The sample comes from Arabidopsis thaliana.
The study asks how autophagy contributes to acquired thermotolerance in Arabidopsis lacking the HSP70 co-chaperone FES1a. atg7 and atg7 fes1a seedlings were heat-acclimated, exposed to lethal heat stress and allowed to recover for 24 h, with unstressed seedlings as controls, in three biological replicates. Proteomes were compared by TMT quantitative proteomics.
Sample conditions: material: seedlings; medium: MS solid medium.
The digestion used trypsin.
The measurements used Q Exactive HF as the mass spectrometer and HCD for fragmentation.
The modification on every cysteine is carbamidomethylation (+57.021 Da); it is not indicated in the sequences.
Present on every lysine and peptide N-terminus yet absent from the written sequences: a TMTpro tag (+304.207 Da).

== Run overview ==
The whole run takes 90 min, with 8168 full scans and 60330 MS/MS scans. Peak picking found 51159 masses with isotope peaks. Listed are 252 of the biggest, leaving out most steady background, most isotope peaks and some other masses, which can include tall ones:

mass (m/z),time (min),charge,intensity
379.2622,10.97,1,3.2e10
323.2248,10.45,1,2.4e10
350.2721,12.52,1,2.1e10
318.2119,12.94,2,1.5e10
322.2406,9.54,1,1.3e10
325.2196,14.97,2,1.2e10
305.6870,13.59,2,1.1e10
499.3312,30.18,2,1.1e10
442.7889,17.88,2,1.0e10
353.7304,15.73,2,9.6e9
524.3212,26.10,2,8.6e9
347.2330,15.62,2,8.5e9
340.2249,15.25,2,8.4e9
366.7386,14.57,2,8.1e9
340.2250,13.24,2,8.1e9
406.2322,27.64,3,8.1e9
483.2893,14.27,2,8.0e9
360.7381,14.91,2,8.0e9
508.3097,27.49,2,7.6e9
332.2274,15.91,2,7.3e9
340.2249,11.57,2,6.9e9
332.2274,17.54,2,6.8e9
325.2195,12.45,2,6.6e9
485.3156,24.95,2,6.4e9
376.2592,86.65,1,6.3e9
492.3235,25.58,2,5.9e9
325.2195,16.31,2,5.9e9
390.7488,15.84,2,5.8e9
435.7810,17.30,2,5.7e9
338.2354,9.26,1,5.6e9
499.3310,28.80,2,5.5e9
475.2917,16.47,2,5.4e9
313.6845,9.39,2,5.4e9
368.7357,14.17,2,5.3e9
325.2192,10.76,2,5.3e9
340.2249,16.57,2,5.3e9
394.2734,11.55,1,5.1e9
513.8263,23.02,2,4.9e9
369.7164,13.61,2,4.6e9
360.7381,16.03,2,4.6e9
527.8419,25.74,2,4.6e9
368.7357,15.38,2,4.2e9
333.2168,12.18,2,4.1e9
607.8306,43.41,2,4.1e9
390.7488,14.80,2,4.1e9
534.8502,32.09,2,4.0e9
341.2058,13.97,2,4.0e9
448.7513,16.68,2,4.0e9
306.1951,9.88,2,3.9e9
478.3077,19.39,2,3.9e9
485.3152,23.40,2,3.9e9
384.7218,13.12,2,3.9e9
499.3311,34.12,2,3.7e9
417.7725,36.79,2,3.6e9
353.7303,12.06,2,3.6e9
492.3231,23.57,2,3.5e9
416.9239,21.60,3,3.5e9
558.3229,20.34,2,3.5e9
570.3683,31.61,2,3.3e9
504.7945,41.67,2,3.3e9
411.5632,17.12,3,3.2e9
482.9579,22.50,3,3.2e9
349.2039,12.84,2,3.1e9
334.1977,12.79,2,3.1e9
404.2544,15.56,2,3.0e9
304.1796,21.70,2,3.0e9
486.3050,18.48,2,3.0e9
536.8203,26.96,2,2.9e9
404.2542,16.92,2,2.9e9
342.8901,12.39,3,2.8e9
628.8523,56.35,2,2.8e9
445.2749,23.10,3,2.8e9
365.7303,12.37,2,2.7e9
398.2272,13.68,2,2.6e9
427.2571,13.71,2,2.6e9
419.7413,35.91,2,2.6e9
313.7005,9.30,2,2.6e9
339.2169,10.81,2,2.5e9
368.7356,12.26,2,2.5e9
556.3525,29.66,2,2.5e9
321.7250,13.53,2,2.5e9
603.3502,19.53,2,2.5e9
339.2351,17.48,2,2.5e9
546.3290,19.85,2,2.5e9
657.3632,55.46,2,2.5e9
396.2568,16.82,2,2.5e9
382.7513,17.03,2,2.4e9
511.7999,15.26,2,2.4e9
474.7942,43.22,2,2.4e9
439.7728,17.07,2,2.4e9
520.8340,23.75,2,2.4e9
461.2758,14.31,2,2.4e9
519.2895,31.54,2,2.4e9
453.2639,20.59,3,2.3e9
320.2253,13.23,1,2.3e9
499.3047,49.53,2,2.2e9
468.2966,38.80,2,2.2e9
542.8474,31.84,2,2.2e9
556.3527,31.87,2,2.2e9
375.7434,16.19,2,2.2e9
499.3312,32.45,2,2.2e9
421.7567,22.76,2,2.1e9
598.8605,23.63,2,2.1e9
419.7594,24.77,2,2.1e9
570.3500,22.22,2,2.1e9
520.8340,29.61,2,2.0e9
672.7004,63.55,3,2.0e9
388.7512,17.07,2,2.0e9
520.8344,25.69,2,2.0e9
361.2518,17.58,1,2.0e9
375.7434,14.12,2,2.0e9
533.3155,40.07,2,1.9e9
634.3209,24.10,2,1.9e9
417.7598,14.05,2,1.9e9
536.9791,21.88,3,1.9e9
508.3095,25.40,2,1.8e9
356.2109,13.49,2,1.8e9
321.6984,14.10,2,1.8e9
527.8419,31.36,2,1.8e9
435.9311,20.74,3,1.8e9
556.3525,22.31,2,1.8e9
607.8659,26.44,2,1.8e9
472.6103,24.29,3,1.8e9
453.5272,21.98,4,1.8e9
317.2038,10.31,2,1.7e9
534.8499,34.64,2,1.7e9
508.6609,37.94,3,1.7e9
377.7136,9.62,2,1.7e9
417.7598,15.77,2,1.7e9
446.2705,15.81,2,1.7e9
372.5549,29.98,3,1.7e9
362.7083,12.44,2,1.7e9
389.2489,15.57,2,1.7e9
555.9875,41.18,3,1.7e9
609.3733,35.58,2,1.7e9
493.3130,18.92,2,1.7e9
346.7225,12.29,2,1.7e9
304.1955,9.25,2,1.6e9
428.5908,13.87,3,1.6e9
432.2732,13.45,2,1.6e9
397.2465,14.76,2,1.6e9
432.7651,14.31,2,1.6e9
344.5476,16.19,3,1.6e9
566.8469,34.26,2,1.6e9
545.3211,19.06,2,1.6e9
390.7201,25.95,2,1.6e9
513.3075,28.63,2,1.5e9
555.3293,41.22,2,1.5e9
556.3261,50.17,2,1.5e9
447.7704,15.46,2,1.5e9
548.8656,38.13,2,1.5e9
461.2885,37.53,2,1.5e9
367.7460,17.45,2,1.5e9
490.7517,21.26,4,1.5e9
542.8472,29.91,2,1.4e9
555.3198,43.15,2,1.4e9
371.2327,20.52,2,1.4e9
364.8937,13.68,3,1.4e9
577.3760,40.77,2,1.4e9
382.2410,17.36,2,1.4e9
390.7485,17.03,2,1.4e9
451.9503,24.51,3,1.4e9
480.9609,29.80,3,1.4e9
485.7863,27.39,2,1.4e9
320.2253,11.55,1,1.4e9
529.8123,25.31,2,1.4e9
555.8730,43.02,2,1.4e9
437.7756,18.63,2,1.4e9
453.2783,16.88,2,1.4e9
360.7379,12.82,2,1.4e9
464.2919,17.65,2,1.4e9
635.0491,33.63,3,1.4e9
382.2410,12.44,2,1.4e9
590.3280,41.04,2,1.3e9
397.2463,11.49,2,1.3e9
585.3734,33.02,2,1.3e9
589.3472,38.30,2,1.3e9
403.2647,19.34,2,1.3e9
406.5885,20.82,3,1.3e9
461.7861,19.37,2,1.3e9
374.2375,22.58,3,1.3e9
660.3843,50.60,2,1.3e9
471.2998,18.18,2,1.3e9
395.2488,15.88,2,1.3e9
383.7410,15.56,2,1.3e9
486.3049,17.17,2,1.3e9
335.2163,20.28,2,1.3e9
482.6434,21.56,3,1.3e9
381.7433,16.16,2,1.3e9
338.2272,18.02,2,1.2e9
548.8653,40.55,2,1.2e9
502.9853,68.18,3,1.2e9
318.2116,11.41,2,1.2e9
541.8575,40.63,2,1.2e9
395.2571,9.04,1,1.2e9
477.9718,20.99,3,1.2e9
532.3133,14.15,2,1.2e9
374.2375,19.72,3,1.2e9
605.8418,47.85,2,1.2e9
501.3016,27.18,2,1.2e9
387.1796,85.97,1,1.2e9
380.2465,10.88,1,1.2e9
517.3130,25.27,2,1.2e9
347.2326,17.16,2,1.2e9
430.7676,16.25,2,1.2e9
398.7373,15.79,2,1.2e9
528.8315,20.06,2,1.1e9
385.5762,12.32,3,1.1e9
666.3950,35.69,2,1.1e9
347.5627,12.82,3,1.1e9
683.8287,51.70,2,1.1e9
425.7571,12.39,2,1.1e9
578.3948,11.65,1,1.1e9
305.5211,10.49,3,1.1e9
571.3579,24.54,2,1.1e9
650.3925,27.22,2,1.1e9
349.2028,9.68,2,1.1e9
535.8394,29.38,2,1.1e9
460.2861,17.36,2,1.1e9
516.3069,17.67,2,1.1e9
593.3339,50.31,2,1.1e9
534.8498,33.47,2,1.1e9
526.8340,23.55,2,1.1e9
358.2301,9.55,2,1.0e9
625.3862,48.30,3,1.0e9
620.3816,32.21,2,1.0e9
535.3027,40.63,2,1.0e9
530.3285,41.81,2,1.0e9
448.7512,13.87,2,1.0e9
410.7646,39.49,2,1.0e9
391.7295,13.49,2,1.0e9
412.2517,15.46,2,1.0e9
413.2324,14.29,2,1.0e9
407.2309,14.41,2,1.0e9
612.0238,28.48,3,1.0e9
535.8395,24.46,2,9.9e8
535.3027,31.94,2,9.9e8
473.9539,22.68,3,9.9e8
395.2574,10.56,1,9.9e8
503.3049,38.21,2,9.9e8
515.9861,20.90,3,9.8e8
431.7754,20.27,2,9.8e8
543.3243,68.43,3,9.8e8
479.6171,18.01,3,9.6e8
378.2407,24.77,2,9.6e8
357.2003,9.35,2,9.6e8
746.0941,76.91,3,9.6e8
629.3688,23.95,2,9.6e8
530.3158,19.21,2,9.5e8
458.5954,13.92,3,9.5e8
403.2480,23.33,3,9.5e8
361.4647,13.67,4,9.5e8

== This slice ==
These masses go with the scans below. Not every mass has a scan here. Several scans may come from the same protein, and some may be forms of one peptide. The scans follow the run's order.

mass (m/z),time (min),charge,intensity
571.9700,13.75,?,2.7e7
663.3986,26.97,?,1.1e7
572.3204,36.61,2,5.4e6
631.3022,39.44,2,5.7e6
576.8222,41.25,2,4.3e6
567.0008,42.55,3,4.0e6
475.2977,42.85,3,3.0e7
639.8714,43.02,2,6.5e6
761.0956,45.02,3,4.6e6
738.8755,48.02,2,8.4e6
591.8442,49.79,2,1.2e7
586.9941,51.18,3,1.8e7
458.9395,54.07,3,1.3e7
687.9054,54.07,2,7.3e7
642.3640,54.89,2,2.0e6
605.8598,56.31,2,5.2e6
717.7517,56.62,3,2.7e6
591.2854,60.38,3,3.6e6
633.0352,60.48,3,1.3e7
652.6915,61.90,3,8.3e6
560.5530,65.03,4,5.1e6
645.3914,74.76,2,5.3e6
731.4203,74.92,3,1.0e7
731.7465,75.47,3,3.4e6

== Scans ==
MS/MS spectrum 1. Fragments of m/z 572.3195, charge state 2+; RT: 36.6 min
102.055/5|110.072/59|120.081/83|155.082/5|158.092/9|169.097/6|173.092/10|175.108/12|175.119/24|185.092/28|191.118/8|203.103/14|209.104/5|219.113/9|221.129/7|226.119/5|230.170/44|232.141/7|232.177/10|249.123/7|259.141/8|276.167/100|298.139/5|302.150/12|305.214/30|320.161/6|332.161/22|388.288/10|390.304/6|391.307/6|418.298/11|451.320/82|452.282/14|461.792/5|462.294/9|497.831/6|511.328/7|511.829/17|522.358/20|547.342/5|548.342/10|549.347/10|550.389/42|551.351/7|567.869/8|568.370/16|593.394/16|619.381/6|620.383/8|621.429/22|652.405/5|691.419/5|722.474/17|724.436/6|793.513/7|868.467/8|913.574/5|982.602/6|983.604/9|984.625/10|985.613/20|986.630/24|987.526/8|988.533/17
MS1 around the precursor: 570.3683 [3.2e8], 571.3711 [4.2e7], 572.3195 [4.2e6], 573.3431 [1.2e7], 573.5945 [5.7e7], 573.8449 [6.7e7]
Putative IDs:
1) FVTTDTR | low, 60%
2) none of these | low, 40%
Ion assignments: imm. F 120.081 | y1-NH3+ 158.092 | y1+ 175.119 | y2-NH3+ 259.141 | y2+ 276.167 | cleaved tag 305.214 | b1+ 452.282 | b2+ 551.351 | b3+ 652.405 | b5+ 868.467

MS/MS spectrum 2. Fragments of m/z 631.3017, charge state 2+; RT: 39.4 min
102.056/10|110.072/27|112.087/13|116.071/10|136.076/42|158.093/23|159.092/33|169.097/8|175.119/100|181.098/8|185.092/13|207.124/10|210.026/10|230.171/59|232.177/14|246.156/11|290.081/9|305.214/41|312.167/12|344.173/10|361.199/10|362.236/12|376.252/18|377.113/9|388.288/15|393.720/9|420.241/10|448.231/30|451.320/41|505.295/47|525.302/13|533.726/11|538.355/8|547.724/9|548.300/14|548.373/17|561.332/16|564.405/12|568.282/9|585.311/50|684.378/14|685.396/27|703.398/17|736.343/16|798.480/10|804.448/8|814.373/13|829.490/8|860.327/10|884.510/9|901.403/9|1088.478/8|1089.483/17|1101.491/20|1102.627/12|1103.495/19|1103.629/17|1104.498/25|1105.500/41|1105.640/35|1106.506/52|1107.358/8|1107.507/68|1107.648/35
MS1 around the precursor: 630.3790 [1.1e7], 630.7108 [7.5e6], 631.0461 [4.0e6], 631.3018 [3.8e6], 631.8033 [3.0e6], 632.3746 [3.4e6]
Putative IDs:
1) GYCESWR | high, 98%
Ion assignments: imm. E 102.056 | imm. R-NH3 112.087 | imm. Y 136.076 | y1-NH3+ 158.093 | imm. W 159.092 | y1+ 175.119 | cleaved tag 305.214 | y2-NH3+ 344.173 | y2+ 361.199 | b1+ 362.236 | internal CES 377.113 | y3+ 448.231 | b2+ 525.302 | b4+ 814.373 | b5+ 901.403

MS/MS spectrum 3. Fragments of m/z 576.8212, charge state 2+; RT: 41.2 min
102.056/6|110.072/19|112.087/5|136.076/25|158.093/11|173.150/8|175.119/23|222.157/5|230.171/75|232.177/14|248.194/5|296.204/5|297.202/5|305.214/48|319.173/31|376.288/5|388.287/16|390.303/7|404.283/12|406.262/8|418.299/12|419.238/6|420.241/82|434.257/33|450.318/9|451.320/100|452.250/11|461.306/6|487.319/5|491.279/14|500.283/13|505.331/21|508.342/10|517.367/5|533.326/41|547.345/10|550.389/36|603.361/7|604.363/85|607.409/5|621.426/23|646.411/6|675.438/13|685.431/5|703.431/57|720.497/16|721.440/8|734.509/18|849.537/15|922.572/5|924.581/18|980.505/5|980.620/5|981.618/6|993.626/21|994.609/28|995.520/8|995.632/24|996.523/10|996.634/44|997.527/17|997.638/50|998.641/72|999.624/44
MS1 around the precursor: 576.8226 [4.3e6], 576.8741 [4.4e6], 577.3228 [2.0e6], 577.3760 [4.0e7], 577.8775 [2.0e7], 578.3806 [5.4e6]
Putative IDs:
1) IVAMDSGR | very low, 30%
2) none of these | medium, 70%
Ion assignments: imm. R-NH3 112.087 | y1-NH3+ 158.093 | y1+ 175.119 | cleaved tag 305.214 | y3+ 319.173 | a1+ 390.303 | b1+ 418.299 | b2+ 517.367

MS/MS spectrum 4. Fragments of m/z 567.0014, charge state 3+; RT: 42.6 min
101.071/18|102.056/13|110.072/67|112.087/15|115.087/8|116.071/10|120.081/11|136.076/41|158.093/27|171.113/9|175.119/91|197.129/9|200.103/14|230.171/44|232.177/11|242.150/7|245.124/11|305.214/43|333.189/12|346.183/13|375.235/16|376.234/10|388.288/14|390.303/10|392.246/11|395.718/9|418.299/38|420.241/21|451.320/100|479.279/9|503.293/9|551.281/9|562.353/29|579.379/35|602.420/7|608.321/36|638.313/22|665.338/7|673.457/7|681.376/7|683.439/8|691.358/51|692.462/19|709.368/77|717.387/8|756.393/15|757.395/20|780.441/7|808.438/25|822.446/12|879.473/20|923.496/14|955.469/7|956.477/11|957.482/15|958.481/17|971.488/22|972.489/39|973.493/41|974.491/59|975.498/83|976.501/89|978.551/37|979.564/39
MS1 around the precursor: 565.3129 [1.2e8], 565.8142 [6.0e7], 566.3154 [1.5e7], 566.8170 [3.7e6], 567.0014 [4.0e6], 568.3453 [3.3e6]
Putative IDs:
1) SSETVAQLQK | high, 99%
Ion assignments: imm. Q 101.071 | imm. E 102.056 | cleaved tag 305.214 | b1+ 392.246 | y1+ 451.320 | b2+ 479.279 | y2-NH3+ 562.353 | y2+ 579.379 | b3+ 608.321 | a4+ 681.376 | b4-H2O+ 691.358 | y3+ 692.462 | b4+ 709.368 | a5+ 780.441 | b5+ 808.438 | b6+ 879.473

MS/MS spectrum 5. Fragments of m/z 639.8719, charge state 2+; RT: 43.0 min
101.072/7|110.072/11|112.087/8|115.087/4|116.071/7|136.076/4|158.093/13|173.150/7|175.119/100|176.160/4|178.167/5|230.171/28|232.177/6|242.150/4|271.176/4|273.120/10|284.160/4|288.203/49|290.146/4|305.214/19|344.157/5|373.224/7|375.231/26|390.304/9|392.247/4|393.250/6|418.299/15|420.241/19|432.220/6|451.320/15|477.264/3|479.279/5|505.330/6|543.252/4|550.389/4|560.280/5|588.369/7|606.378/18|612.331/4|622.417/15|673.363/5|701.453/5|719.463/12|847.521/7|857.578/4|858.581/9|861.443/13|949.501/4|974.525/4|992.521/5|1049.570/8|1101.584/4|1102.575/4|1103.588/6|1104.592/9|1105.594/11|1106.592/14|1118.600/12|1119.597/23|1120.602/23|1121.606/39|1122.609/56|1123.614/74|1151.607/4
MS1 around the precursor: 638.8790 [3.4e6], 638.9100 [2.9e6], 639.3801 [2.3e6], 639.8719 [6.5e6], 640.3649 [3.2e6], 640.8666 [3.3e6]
Putative IDs:
1) LSTIQAADR | high, 99%
Ion assignments: imm. Q 101.072 | imm. R-NH3 112.087 | y1-NH3+ 158.093 | y1+ 175.119 | y2-NH3+ 273.120 | y2+ 290.146 | cleaved tag 305.214 | y3-NH3+ 344.157 | a1+ 390.304 | b1+ 418.299 | y4+ 432.220 | b2+ 505.330 | y5-NH3+ 543.252 | y5+ 560.280 | b3-H2O+ 588.369 | b3+ 606.378 | y6+ 673.363 | b4-H2O+ 701.453 | b4+ 719.463 | b5+ 847.521 | y8+ 861.443

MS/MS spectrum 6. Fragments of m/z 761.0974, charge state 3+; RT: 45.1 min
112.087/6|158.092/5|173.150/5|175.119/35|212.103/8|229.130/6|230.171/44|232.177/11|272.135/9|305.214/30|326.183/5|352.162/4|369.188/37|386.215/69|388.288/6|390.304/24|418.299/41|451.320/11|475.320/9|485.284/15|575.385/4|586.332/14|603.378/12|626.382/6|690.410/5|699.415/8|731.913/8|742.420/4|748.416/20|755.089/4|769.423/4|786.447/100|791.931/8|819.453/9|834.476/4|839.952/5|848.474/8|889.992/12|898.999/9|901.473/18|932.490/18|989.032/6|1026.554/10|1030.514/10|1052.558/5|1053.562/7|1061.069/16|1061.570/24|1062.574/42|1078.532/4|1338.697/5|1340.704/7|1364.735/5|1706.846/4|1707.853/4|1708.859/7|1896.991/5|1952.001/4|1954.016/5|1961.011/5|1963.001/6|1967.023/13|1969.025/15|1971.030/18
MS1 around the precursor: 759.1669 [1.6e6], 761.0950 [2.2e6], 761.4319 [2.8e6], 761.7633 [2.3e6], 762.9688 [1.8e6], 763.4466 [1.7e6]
Putative IDs:
1) IGQSEKEDSLTVPNR | high, 99%
Ion assignments: imm. R-NH3 112.087 | y1-NH3+ 158.092 | y1+ 175.119 | internal PN 212.103 | y2-NH3+ 272.135 | cleaved tag 305.214 | y3-NH3+ 369.188 | y3+ 386.215 | a1+ 390.304 | b1+ 418.299 | b2+ 475.320 | y4+ 485.284 | a3+ 575.385 | y5+ 586.332 | b3+ 603.378 | b6++ 626.382 | b4+ 690.410 | y6+ 699.415 | y10++ 731.913 | b8++ 748.416 | p-H2O+++ 755.089 | y7-NH3+ 769.423 | y7+ 786.447 | b9++ 791.931 | b5+ 819.453 | y12++ 839.952 | b10++ 848.474 | b11-H2O++ 889.992 | b11++ 898.999 | y8+ 901.473 | y14++ 932.490 | y9+ 1030.514

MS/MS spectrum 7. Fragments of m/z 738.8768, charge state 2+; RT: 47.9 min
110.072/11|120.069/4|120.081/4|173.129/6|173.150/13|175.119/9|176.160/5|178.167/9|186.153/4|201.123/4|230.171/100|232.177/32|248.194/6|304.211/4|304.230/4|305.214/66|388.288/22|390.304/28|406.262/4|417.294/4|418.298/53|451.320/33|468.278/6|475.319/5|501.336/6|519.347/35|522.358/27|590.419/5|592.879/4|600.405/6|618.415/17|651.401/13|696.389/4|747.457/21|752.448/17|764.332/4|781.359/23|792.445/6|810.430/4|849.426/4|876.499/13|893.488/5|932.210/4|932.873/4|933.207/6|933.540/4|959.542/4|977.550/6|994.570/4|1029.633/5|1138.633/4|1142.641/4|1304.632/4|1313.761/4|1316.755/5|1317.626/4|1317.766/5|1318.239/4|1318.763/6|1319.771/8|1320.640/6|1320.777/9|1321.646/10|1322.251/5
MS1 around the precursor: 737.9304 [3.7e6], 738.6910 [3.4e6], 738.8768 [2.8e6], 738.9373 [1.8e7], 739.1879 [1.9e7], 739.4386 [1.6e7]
Putative IDs:
1) YIDNFSSGNR | fairly high, 90%
Ion assignments: imm. F 120.081 | y1+ 175.119 | cleaved tag 305.214 | b1+ 468.278 | b3+ 696.389 | y7-NH3+ 764.332 | y7+ 781.359 | b4+ 810.430

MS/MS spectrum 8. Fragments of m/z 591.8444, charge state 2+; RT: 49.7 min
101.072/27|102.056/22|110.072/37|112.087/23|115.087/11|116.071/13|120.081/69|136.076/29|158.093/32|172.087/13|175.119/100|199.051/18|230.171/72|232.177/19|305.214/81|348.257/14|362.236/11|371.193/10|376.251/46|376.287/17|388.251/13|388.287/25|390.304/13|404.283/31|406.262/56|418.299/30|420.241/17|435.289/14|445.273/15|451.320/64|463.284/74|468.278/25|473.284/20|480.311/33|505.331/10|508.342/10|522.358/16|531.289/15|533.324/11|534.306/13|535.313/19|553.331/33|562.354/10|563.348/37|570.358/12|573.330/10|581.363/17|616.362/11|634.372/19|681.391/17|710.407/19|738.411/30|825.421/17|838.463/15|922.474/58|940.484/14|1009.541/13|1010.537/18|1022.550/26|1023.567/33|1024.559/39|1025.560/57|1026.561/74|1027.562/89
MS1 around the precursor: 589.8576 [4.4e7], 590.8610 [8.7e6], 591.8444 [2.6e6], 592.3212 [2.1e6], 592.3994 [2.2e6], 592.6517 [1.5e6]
Putative IDs:
1) YIEQLGR | fairly high, 95%
Ion assignments: imm. Q 101.072 | imm. E 102.056 | imm. R-NH3 112.087 | imm. Y 136.076 | y1-NH3+ 158.093 | y1+ 175.119 | cleaved tag 305.214 | b1+ 468.278 | y4+ 473.284 | b2-H2O+ 563.348 | b2+ 581.363 | b3+ 710.407 | b4+ 838.463

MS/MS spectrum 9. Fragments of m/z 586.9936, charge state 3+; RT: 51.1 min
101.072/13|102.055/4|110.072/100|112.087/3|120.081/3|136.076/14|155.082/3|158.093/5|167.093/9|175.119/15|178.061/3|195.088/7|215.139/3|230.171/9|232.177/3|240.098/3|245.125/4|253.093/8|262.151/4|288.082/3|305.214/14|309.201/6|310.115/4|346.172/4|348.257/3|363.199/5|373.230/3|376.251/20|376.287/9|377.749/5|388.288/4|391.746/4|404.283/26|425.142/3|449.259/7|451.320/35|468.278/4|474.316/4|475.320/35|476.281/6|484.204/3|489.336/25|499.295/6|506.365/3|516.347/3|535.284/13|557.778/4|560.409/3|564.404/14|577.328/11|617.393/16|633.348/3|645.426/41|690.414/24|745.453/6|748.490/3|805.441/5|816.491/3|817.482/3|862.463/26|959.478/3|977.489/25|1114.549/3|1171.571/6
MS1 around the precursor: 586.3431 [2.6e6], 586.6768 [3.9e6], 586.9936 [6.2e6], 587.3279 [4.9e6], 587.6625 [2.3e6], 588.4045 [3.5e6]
Putative IDs:
1) VALGHDGDLTLTSR | high, 99%
Ion assignments: imm. H 110.072 | imm. R-NH3 112.087 | y1-NH3+ 158.093 | internal GH-CO 167.093 | y1+ 175.119 | internal GH 195.088 | internal LT 215.139 | y2-NH3+ 245.125 | internal HD 253.093 | y2+ 262.151 | internal DGD 288.082 | cleaved tag 305.214 | internal GHD 310.115 | y3-NH3+ 346.172 | y3+ 363.199 | a1+ 376.287 | b5++ 391.746 | b1+ 404.283 | internal HDGD 425.142 | b6++ 449.259 | b2+ 475.320 | y4+ 476.281 | b8++ 535.284 | y10++ 557.778 | a3+ 560.409 | y5+ 577.328 | b10-H2O++ 633.348 | b4+ 645.426 | y6+ 690.414 | y7+ 805.441 | y8+ 862.463 | y9-H2O+ 959.478 | y9+ 977.489 | y10+ 1114.549 | y11+ 1171.571

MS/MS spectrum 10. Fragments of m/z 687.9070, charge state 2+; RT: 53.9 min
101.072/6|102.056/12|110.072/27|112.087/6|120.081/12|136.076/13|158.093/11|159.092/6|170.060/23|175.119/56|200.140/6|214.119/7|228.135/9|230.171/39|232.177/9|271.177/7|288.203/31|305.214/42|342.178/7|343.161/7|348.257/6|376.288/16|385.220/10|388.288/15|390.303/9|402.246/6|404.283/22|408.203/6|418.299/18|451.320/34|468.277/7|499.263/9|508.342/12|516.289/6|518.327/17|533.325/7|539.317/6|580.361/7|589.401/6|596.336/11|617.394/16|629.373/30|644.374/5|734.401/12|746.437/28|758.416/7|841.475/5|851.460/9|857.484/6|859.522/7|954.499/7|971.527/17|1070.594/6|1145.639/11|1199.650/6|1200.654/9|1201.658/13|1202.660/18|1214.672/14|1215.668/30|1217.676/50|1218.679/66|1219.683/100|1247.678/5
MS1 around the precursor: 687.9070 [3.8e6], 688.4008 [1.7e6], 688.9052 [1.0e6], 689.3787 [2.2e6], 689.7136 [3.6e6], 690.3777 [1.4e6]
Putative IDs:
1) VNVELNNIR | high, 99%
Ion assignments: imm. E 102.056 | imm. R-NH3 112.087 | y1-NH3+ 158.093 | y1+ 175.119 | y2-NH3+ 271.177 | y2+ 288.203 | cleaved tag 305.214 | internal LNN 342.178 | internal NVE 343.161 | a1+ 376.288 | y3-NH3+ 385.220 | y3+ 402.246 | b1+ 404.283 | y4-NH3+ 499.263 | y4+ 516.289 | b2+ 518.327 | a3+ 589.401 | b3+ 617.394 | y5+ 629.373 | b4+ 746.437 | y6+ 758.416 | y7+ 857.484 | b5+ 859.522 | y8-NH3+ 954.499 | y8+ 971.527

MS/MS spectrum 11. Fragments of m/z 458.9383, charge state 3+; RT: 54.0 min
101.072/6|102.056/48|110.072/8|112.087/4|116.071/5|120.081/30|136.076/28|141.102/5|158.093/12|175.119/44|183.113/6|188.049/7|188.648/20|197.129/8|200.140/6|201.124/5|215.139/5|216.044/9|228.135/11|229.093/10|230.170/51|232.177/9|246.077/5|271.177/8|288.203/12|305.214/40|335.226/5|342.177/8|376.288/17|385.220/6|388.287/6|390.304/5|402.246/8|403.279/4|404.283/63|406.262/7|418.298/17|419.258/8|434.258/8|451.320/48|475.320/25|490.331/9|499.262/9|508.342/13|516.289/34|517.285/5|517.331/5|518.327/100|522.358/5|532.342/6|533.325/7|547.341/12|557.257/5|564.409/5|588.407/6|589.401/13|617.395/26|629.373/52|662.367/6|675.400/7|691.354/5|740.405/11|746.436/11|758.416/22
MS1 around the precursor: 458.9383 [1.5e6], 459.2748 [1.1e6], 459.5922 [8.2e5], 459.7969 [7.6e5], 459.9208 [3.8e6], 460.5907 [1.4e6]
Same neutral mass as scan 10, in a different charge state and at about the same time. Shared peaks include that scan's b3+, b4+, y1+, y2+, y3+, y4+, y5+ and y6+.
Putative IDs:
1) VNVELNNIR | high, 99%
Ion assignments: imm. E 102.056 | imm. R-NH3 112.087 | y1-NH3+ 158.093 | y1+ 175.119 | internal LN-CO 200.140 | internal LN 228.135 | internal NN 229.093 | y2-NH3+ 271.177 | y2+ 288.203 | cleaved tag 305.214 | internal LNN 342.177 | a1+ 376.288 | y3-NH3+ 385.220 | y3+ 402.246 | b1+ 404.283 | a2+ 490.331 | y4-NH3+ 499.262 | y4+ 516.289 | b2+ 518.327 | a3+ 589.401 | b3+ 617.395 | y5+ 629.373 | y6-H2O+ 740.405 | b4+ 746.436 | y6+ 758.416

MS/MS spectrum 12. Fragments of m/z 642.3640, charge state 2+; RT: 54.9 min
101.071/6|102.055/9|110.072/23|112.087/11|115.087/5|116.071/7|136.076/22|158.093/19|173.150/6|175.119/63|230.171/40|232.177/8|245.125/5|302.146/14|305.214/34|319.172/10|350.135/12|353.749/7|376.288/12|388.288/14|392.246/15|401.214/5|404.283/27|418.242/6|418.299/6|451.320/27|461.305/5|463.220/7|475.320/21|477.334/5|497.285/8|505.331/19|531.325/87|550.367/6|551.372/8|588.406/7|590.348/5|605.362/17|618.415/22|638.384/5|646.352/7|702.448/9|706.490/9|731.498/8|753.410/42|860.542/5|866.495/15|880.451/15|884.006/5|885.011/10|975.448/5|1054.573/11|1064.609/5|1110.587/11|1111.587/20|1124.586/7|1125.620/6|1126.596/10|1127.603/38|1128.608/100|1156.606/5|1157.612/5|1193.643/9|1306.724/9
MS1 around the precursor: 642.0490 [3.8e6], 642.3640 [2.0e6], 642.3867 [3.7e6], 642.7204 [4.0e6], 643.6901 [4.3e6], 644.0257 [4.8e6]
Putative IDs:
1) VAYDLVGSR | fairly high, 90%
Ion assignments: imm. R-NH3 112.087 | imm. Y 136.076 | y1-NH3+ 158.093 | y1+ 175.119 | y2-NH3+ 245.125 | y3-NH3+ 302.146 | cleaved tag 305.214 | y3+ 319.172 | internal AYD 350.135 | a1+ 376.288 | y4-NH3+ 401.214 | b1+ 404.283 | y4+ 418.242 | internal AYDL 463.220 | b2+ 475.320 | y5+ 531.325 | b3+ 638.384 | y6+ 646.352 | b4+ 753.410 | b5+ 866.495 | y8+ 880.451
Further peaks fit a co-eluting peptide: SLLLENEDKVR (3+), giving b2+ 505.331 | b3+ 618.415 | y3+ 706.490 | b4+ 731.498 | b5+ 860.542 | y7+ 1193.643 | y8+ 1306.724

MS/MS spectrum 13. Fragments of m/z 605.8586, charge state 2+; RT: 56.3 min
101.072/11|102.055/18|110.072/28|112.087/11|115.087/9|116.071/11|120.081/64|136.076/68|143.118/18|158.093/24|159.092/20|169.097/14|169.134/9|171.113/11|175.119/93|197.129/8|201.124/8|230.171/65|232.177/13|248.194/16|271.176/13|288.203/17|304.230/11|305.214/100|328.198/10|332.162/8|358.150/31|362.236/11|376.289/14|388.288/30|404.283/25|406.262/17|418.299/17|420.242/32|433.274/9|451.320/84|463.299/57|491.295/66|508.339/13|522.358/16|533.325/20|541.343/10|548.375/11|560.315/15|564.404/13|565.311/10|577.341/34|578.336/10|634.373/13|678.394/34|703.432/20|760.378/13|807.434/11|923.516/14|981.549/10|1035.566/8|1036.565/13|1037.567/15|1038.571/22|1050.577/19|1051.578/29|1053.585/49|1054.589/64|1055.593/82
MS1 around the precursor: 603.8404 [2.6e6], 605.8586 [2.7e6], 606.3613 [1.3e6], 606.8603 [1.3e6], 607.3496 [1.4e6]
Putative IDs:
1) VELGYGIR | high, 99%
Ion assignments: imm. E 102.055 | imm. R-NH3 112.087 | imm. Y 136.076 | y1-NH3+ 158.093 | y1+ 175.119 | y2-NH3+ 271.176 | y2+ 288.203 | cleaved tag 305.214 | y3-NH3+ 328.198 | a1+ 376.289 | b1+ 404.283 | b2+ 533.325 | y5+ 565.311 | y6+ 678.394 | b4+ 703.432 | y7+ 807.434 | b6+ 923.516

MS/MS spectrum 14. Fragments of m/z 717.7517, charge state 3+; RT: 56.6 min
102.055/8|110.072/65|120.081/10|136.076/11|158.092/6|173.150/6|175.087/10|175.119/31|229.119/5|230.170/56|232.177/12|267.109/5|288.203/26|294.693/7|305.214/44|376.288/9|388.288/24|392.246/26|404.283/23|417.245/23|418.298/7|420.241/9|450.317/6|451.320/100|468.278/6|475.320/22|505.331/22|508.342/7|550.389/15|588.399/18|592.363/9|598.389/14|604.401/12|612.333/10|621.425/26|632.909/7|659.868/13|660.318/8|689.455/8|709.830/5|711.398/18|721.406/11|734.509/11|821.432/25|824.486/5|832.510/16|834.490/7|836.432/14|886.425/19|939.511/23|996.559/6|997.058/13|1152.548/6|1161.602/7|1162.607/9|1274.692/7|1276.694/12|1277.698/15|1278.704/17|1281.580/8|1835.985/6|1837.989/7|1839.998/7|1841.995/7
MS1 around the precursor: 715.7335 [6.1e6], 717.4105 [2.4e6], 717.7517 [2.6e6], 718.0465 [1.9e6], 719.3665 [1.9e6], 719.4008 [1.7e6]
Putative IDs:
1) SLVLDKPEQDELR isolated at M+1 | high, 99%
Ion assignments: imm. E 102.055 | y1-NH3+ 158.092 | y1+ 175.119 | y2+ 288.203 | cleaved tag 305.214 | b1+ 392.246 | y3+ 417.245 | b2+ 505.331 | b3+ 604.401 | b6++ 632.909 | y8++ 659.868 | b5+ 832.510 | y7+ 886.425

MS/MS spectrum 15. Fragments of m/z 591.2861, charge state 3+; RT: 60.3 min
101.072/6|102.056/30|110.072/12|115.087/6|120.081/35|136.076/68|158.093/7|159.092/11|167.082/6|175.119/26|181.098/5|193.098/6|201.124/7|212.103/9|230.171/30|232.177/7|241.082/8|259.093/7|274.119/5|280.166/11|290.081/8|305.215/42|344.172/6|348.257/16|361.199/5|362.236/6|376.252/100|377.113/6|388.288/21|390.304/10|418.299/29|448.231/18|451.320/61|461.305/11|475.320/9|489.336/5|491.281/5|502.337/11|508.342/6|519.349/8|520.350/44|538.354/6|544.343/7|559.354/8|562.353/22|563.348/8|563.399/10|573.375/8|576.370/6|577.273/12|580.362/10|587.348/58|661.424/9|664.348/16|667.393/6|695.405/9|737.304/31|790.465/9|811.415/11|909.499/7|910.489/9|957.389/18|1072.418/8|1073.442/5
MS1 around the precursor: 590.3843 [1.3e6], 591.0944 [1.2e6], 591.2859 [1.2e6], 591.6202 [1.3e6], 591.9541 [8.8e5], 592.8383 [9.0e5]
Relative to scan 2, this peptide measures about 510.25 Da heavier. The peaks in common include that scan's y1+, y2+ and y3+.
Putative IDs:
1) APNLN[+0.9840]GYCESWR | high, 99%
Ion assignments: imm. E 102.056 | imm. Y 136.076 | y1-NH3+ 158.093 | imm. W 159.092 | y1+ 175.119 | cleaved tag 305.215 | y2-NH3+ 344.172 | a1+ 348.257 | y2+ 361.199 | b1+ 376.252 | internal CES 377.113 | y3+ 448.231 | a3+ 559.354 | y4+ 577.273 | b3+ 587.348 | y5+ 737.304 | y7+ 957.389 | y8+ 1072.418

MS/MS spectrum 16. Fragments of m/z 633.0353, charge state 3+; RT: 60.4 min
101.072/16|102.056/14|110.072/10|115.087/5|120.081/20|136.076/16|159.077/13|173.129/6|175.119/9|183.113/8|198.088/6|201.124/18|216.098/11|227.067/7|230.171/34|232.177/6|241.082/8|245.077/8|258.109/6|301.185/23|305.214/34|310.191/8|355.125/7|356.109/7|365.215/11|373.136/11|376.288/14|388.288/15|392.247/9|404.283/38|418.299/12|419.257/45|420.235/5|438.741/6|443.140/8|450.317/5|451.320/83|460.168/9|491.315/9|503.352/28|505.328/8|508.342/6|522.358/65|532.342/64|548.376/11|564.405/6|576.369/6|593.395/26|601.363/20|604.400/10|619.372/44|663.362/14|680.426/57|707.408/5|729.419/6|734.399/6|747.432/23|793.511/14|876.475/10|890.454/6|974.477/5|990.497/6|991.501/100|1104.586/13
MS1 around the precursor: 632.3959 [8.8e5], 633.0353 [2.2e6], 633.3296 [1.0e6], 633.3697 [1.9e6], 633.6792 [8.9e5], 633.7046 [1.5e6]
Putative IDs:
1) NISQEDIISAAK | high, 99%
Ion assignments: imm. Q 101.072 | imm. E 102.056 | internal SA 159.077 | internal IS-CO 173.129 | internal IS-H2O 183.113 | internal SQ-H2O 198.088 | internal IS 201.124 | internal SQ 216.098 | internal ED-H2O 227.067 | internal ED 245.077 | internal QE 258.109 | cleaved tag 305.214 | internal QED-H2O 355.125 | internal QED 373.136 | b1+ 419.257 | y1+ 451.320 | internal SQED 460.168 | y2-NH3+ 505.328 | y2+ 522.358 | b2+ 532.342 | y3-NH3+ 576.369 | y3+ 593.395 | b3-H2O+ 601.363 | b3+ 619.372 | y4+ 680.426 | b4-H2O+ 729.419 | b4+ 747.432 | y5+ 793.511 | b5+ 876.475 | b6-NH3+ 974.477 | b6+ 991.501 | b7+ 1104.586

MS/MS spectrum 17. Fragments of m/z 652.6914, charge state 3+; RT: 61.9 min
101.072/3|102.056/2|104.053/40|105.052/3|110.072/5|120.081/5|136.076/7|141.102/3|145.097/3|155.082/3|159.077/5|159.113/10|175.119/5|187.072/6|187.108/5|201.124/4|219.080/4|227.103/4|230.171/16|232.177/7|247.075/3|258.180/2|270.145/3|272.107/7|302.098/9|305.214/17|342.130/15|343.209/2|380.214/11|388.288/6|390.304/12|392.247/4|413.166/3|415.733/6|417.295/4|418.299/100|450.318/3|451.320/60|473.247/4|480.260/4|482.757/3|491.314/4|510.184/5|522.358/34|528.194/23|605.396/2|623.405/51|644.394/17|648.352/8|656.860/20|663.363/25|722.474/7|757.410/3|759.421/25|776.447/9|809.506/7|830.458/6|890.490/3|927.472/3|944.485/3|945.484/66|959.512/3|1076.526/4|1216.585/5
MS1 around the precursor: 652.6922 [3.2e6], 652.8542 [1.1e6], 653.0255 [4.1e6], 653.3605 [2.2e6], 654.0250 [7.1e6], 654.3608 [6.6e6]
Putative IDs:
1) LPEDADMASVTAK | high, 99%
Ion assignments: imm. E 102.056 | imm. M 104.053 | internal AS 159.077 | internal SV-CO 159.113 | internal DA 187.072 | internal SV 187.108 | internal VT 201.124 | internal DM-CO 219.080 | internal PE 227.103 | internal DM 247.075 | internal DAD 302.098 | cleaved tag 305.214 | internal PED 342.130 | a1+ 390.304 | internal PEDA 413.166 | b1+ 418.299 | y1+ 451.320 | y2+ 522.358 | internal PEDAD 528.194 | y3-H2O+ 605.396 | y3+ 623.405 | b3+ 644.394 | y4+ 722.474 | b4+ 759.421 | y5+ 809.506 | b5+ 830.458 | b6-H2O+ 927.472 | b6+ 945.484 | b7+ 1076.526 | b9-H2O+ 1216.585

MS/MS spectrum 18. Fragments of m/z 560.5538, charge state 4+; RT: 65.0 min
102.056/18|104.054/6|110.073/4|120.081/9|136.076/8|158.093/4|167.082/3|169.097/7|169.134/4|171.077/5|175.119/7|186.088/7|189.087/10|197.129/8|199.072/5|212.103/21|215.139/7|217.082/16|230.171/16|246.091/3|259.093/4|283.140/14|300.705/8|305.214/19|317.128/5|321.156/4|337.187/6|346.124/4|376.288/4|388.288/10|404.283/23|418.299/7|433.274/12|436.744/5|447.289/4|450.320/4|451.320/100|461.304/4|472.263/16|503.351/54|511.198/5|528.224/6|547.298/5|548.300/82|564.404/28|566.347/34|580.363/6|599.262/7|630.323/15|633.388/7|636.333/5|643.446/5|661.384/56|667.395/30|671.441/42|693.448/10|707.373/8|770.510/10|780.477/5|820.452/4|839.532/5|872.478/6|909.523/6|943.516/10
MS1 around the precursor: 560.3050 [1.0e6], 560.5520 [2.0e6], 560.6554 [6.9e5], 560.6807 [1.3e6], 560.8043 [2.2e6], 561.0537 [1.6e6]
Putative IDs:
1) QDLPNAMNAAEITDK | high, 99%
Ion assignments: imm. E 102.056 | imm. M 104.054 | internal NA-CO 158.093 | internal NA 186.088 | internal TD-CO 189.087 | internal IT-H2O 197.129 | internal TD-H2O 199.072 | internal PN 212.103 | internal IT 215.139 | internal TD 217.082 | internal MN 246.091 | internal PNA 283.140 | cleaved tag 305.214 | internal NAM 317.128 | b1+ 433.274 | y1+ 451.320 | internal PNAMN 528.224 | b2+ 548.300 | y2+ 566.347 | internal PNAMNA 599.262 | a3+ 633.388 | b3+ 661.384 | y3+ 667.395 | y4+ 780.477 | b5+ 872.478 | y5+ 909.523 | b6+ 943.516

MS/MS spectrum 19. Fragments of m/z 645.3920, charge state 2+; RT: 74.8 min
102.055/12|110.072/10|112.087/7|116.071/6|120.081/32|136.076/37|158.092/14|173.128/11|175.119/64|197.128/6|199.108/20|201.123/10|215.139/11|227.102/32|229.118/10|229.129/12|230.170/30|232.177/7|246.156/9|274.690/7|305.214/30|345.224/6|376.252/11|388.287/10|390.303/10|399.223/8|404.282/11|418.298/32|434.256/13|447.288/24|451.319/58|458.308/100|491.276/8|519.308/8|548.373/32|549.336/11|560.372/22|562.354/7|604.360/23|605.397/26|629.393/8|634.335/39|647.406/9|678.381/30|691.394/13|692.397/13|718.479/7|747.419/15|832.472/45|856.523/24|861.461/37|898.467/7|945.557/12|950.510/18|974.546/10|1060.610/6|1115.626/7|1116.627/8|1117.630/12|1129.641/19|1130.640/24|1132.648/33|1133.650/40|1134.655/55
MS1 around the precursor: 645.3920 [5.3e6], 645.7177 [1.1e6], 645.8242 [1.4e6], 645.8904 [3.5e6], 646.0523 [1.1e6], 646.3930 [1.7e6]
Putative IDs:
1) EGLIDLVAR | high, 99%
Ion assignments: imm. E 102.055 | imm. R-NH3 112.087 | y1-NH3+ 158.092 | y1+ 175.119 | y2-NH3+ 229.129 | y2+ 246.156 | cleaved tag 305.214 | y3+ 345.224 | internal GLID 399.223 | b1+ 434.256 | y4+ 458.308 | b2+ 491.276 | b3+ 604.360 | b5+ 832.472 | y8+ 856.523 | b6+ 945.557

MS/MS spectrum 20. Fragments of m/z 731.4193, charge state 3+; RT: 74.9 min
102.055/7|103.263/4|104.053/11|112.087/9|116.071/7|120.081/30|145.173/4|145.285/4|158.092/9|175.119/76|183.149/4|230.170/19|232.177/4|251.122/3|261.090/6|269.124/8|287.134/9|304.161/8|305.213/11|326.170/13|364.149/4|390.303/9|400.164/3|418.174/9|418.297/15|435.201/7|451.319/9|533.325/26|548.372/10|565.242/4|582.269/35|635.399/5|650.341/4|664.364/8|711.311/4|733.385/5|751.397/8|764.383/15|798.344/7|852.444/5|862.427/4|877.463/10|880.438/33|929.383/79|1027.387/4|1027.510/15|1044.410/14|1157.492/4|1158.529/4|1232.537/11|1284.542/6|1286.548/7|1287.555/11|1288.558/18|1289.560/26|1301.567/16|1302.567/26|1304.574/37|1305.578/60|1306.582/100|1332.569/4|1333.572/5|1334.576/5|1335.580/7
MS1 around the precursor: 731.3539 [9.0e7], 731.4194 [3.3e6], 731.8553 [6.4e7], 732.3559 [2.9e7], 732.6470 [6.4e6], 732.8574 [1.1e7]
Putative IDs:
1) GSSNNIPIDILESPK | fairly high, 90%
Ion assignments: imm. E 102.055 | cleaved tag 305.213 | y1+ 451.319 | y2+ 548.372 | y3+ 635.399 | b4+ 650.341 | b5+ 764.383 | b6+ 877.463

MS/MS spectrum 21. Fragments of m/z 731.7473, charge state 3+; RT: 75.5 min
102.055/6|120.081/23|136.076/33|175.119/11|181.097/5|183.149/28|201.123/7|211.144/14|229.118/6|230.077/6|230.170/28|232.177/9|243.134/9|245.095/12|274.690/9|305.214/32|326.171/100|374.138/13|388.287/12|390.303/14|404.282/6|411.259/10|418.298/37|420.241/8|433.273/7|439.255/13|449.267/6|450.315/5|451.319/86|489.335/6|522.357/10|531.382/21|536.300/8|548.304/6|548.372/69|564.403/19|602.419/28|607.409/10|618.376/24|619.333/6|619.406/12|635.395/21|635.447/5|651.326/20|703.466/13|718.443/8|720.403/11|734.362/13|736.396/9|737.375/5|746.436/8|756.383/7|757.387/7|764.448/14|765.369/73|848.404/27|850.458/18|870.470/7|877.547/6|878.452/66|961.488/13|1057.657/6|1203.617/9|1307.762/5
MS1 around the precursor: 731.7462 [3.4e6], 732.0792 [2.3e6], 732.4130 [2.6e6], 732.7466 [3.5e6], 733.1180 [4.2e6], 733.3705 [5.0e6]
Against scan 20, the neutral mass is about 0.98 Da heavier. The peaks in common include scan 20's y1+ and y2+. Shifted by that mass: that scan's b4+ to 651.326, b5+ to 765.369, b6+ to 878.452.
Putative IDs:
1) GSSN[+0.9840]NIPIDILESPK | fairly high, 95%
Ion assignments: imm. E 102.055 | y2++ 274.690 | cleaved tag 305.214 | internal PID 326.171 | internal IPID 439.255 | b2+ 449.267 | y1+ 451.319 | b3+ 536.300 | y2+ 548.372 | y3-NH3+ 618.376 | b4+ 651.326 | a5+ 737.375 | y4-H2O+ 746.436 | y4+ 764.448 | b5+ 765.369 | a6+ 850.458 | b6+ 878.452 | b9+ 1203.617

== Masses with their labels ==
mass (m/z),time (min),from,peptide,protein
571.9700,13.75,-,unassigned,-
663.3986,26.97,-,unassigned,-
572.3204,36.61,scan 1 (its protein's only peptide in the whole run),FVTTDTR (uncertain),"COB, if the peptide is right (rests on one peptide)"
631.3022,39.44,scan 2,GYCESWR,Cellulose synthase (A0A7G2FHE6)
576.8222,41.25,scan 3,IVAMDSGR (only a guess),"ABCB26, if the peptide is right"
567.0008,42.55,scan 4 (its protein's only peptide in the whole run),SSETVAQLQK,IQD29 (rests on one peptide)
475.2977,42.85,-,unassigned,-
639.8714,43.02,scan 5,LSTIQAADR,ABCB26
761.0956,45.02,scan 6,IGQSEKEDSLTVPNR,hypothetical protein (A0A7G2EJC8)
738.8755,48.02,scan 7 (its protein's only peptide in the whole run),YIDNFSSGNR,hypothetical protein (A0A7G2DS91) (or a close relative) (rests on one peptide)
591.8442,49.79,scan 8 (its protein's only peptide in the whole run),YIEQLGR,UBP3 (rests on one peptide)
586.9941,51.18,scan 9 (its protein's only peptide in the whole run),VALGHDGDLTLTSR,glucose-6-phosphate 1-epimerase (Q9SVZ5) (rests on one peptide)
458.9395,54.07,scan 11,VNVELNNIR,Cellulose synthase (A0A7G2FHE6)
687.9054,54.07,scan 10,VNVELNNIR,Cellulose synthase (A0A7G2FHE6)
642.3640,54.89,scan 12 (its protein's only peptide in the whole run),VAYDLVGSR,F15G16.210 (rests on one peptide)
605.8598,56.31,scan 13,VELGYGIR,hypothetical protein (A0A7G2EJC8)
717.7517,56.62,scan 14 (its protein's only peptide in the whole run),SLVLDKPEQDELR isolated at M+1,IQD29 (rests on one peptide)
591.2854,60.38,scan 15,APNLN[+0.9840]GYCESWR,Cellulose synthase (A0A7G2FHE6)
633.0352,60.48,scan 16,NISQEDIISAAK,ABCB26
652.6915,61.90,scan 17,LPEDADMASVTAK,HSP17.4B
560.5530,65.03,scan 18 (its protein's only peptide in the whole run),QDLPNAMNAAEITDK,ARF1 (or a close relative) (rests on one peptide)
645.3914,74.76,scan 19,EGLIDLVAR,hypothetical protein (A0A7G2EJC8)
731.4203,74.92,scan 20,GSSNNIPIDILESPK,HSP17.4B
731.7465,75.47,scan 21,GSSN[+0.9840]NIPIDILESPK,HSP17.4B

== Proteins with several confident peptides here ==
- Scans 2, 10, 11 and 15: 3 peptides of Cellulose synthase (AT9943_LOCUS21233, A0A7G2FHE6). These scans cover residues 49-69 of its 1409 residues.
- Scans 4 and 14: 2 peptides of Protein IQ-DOMAIN 29 (IQD29, A0A1P8B0B7). These scans cover residues 172-181 and 424-436 of its 597 residues.
- Scans 5 and 16: 2 peptides of ABC transporter B family member 26, chloroplastic (ABCB26, Q8RY46). These scans cover residues 558-569 and 655-663 of its 700 residues. Scan 3 may belong here too.
- Scans 6, 13 and 19: 3 peptides of hypothetical protein (AT9943_LOCUS11421, A0A7G2EJC8). These scans cover residues 638-646, 667-674 and 722-736 of its 760 residues.
- Scans 17, 20 and 21: 2 peptides of 17.4 kDa class III heat shock protein (HSP17.4B, Q9SYG1). These scans cover residues 37-51 and 115-127 of its 155 residues.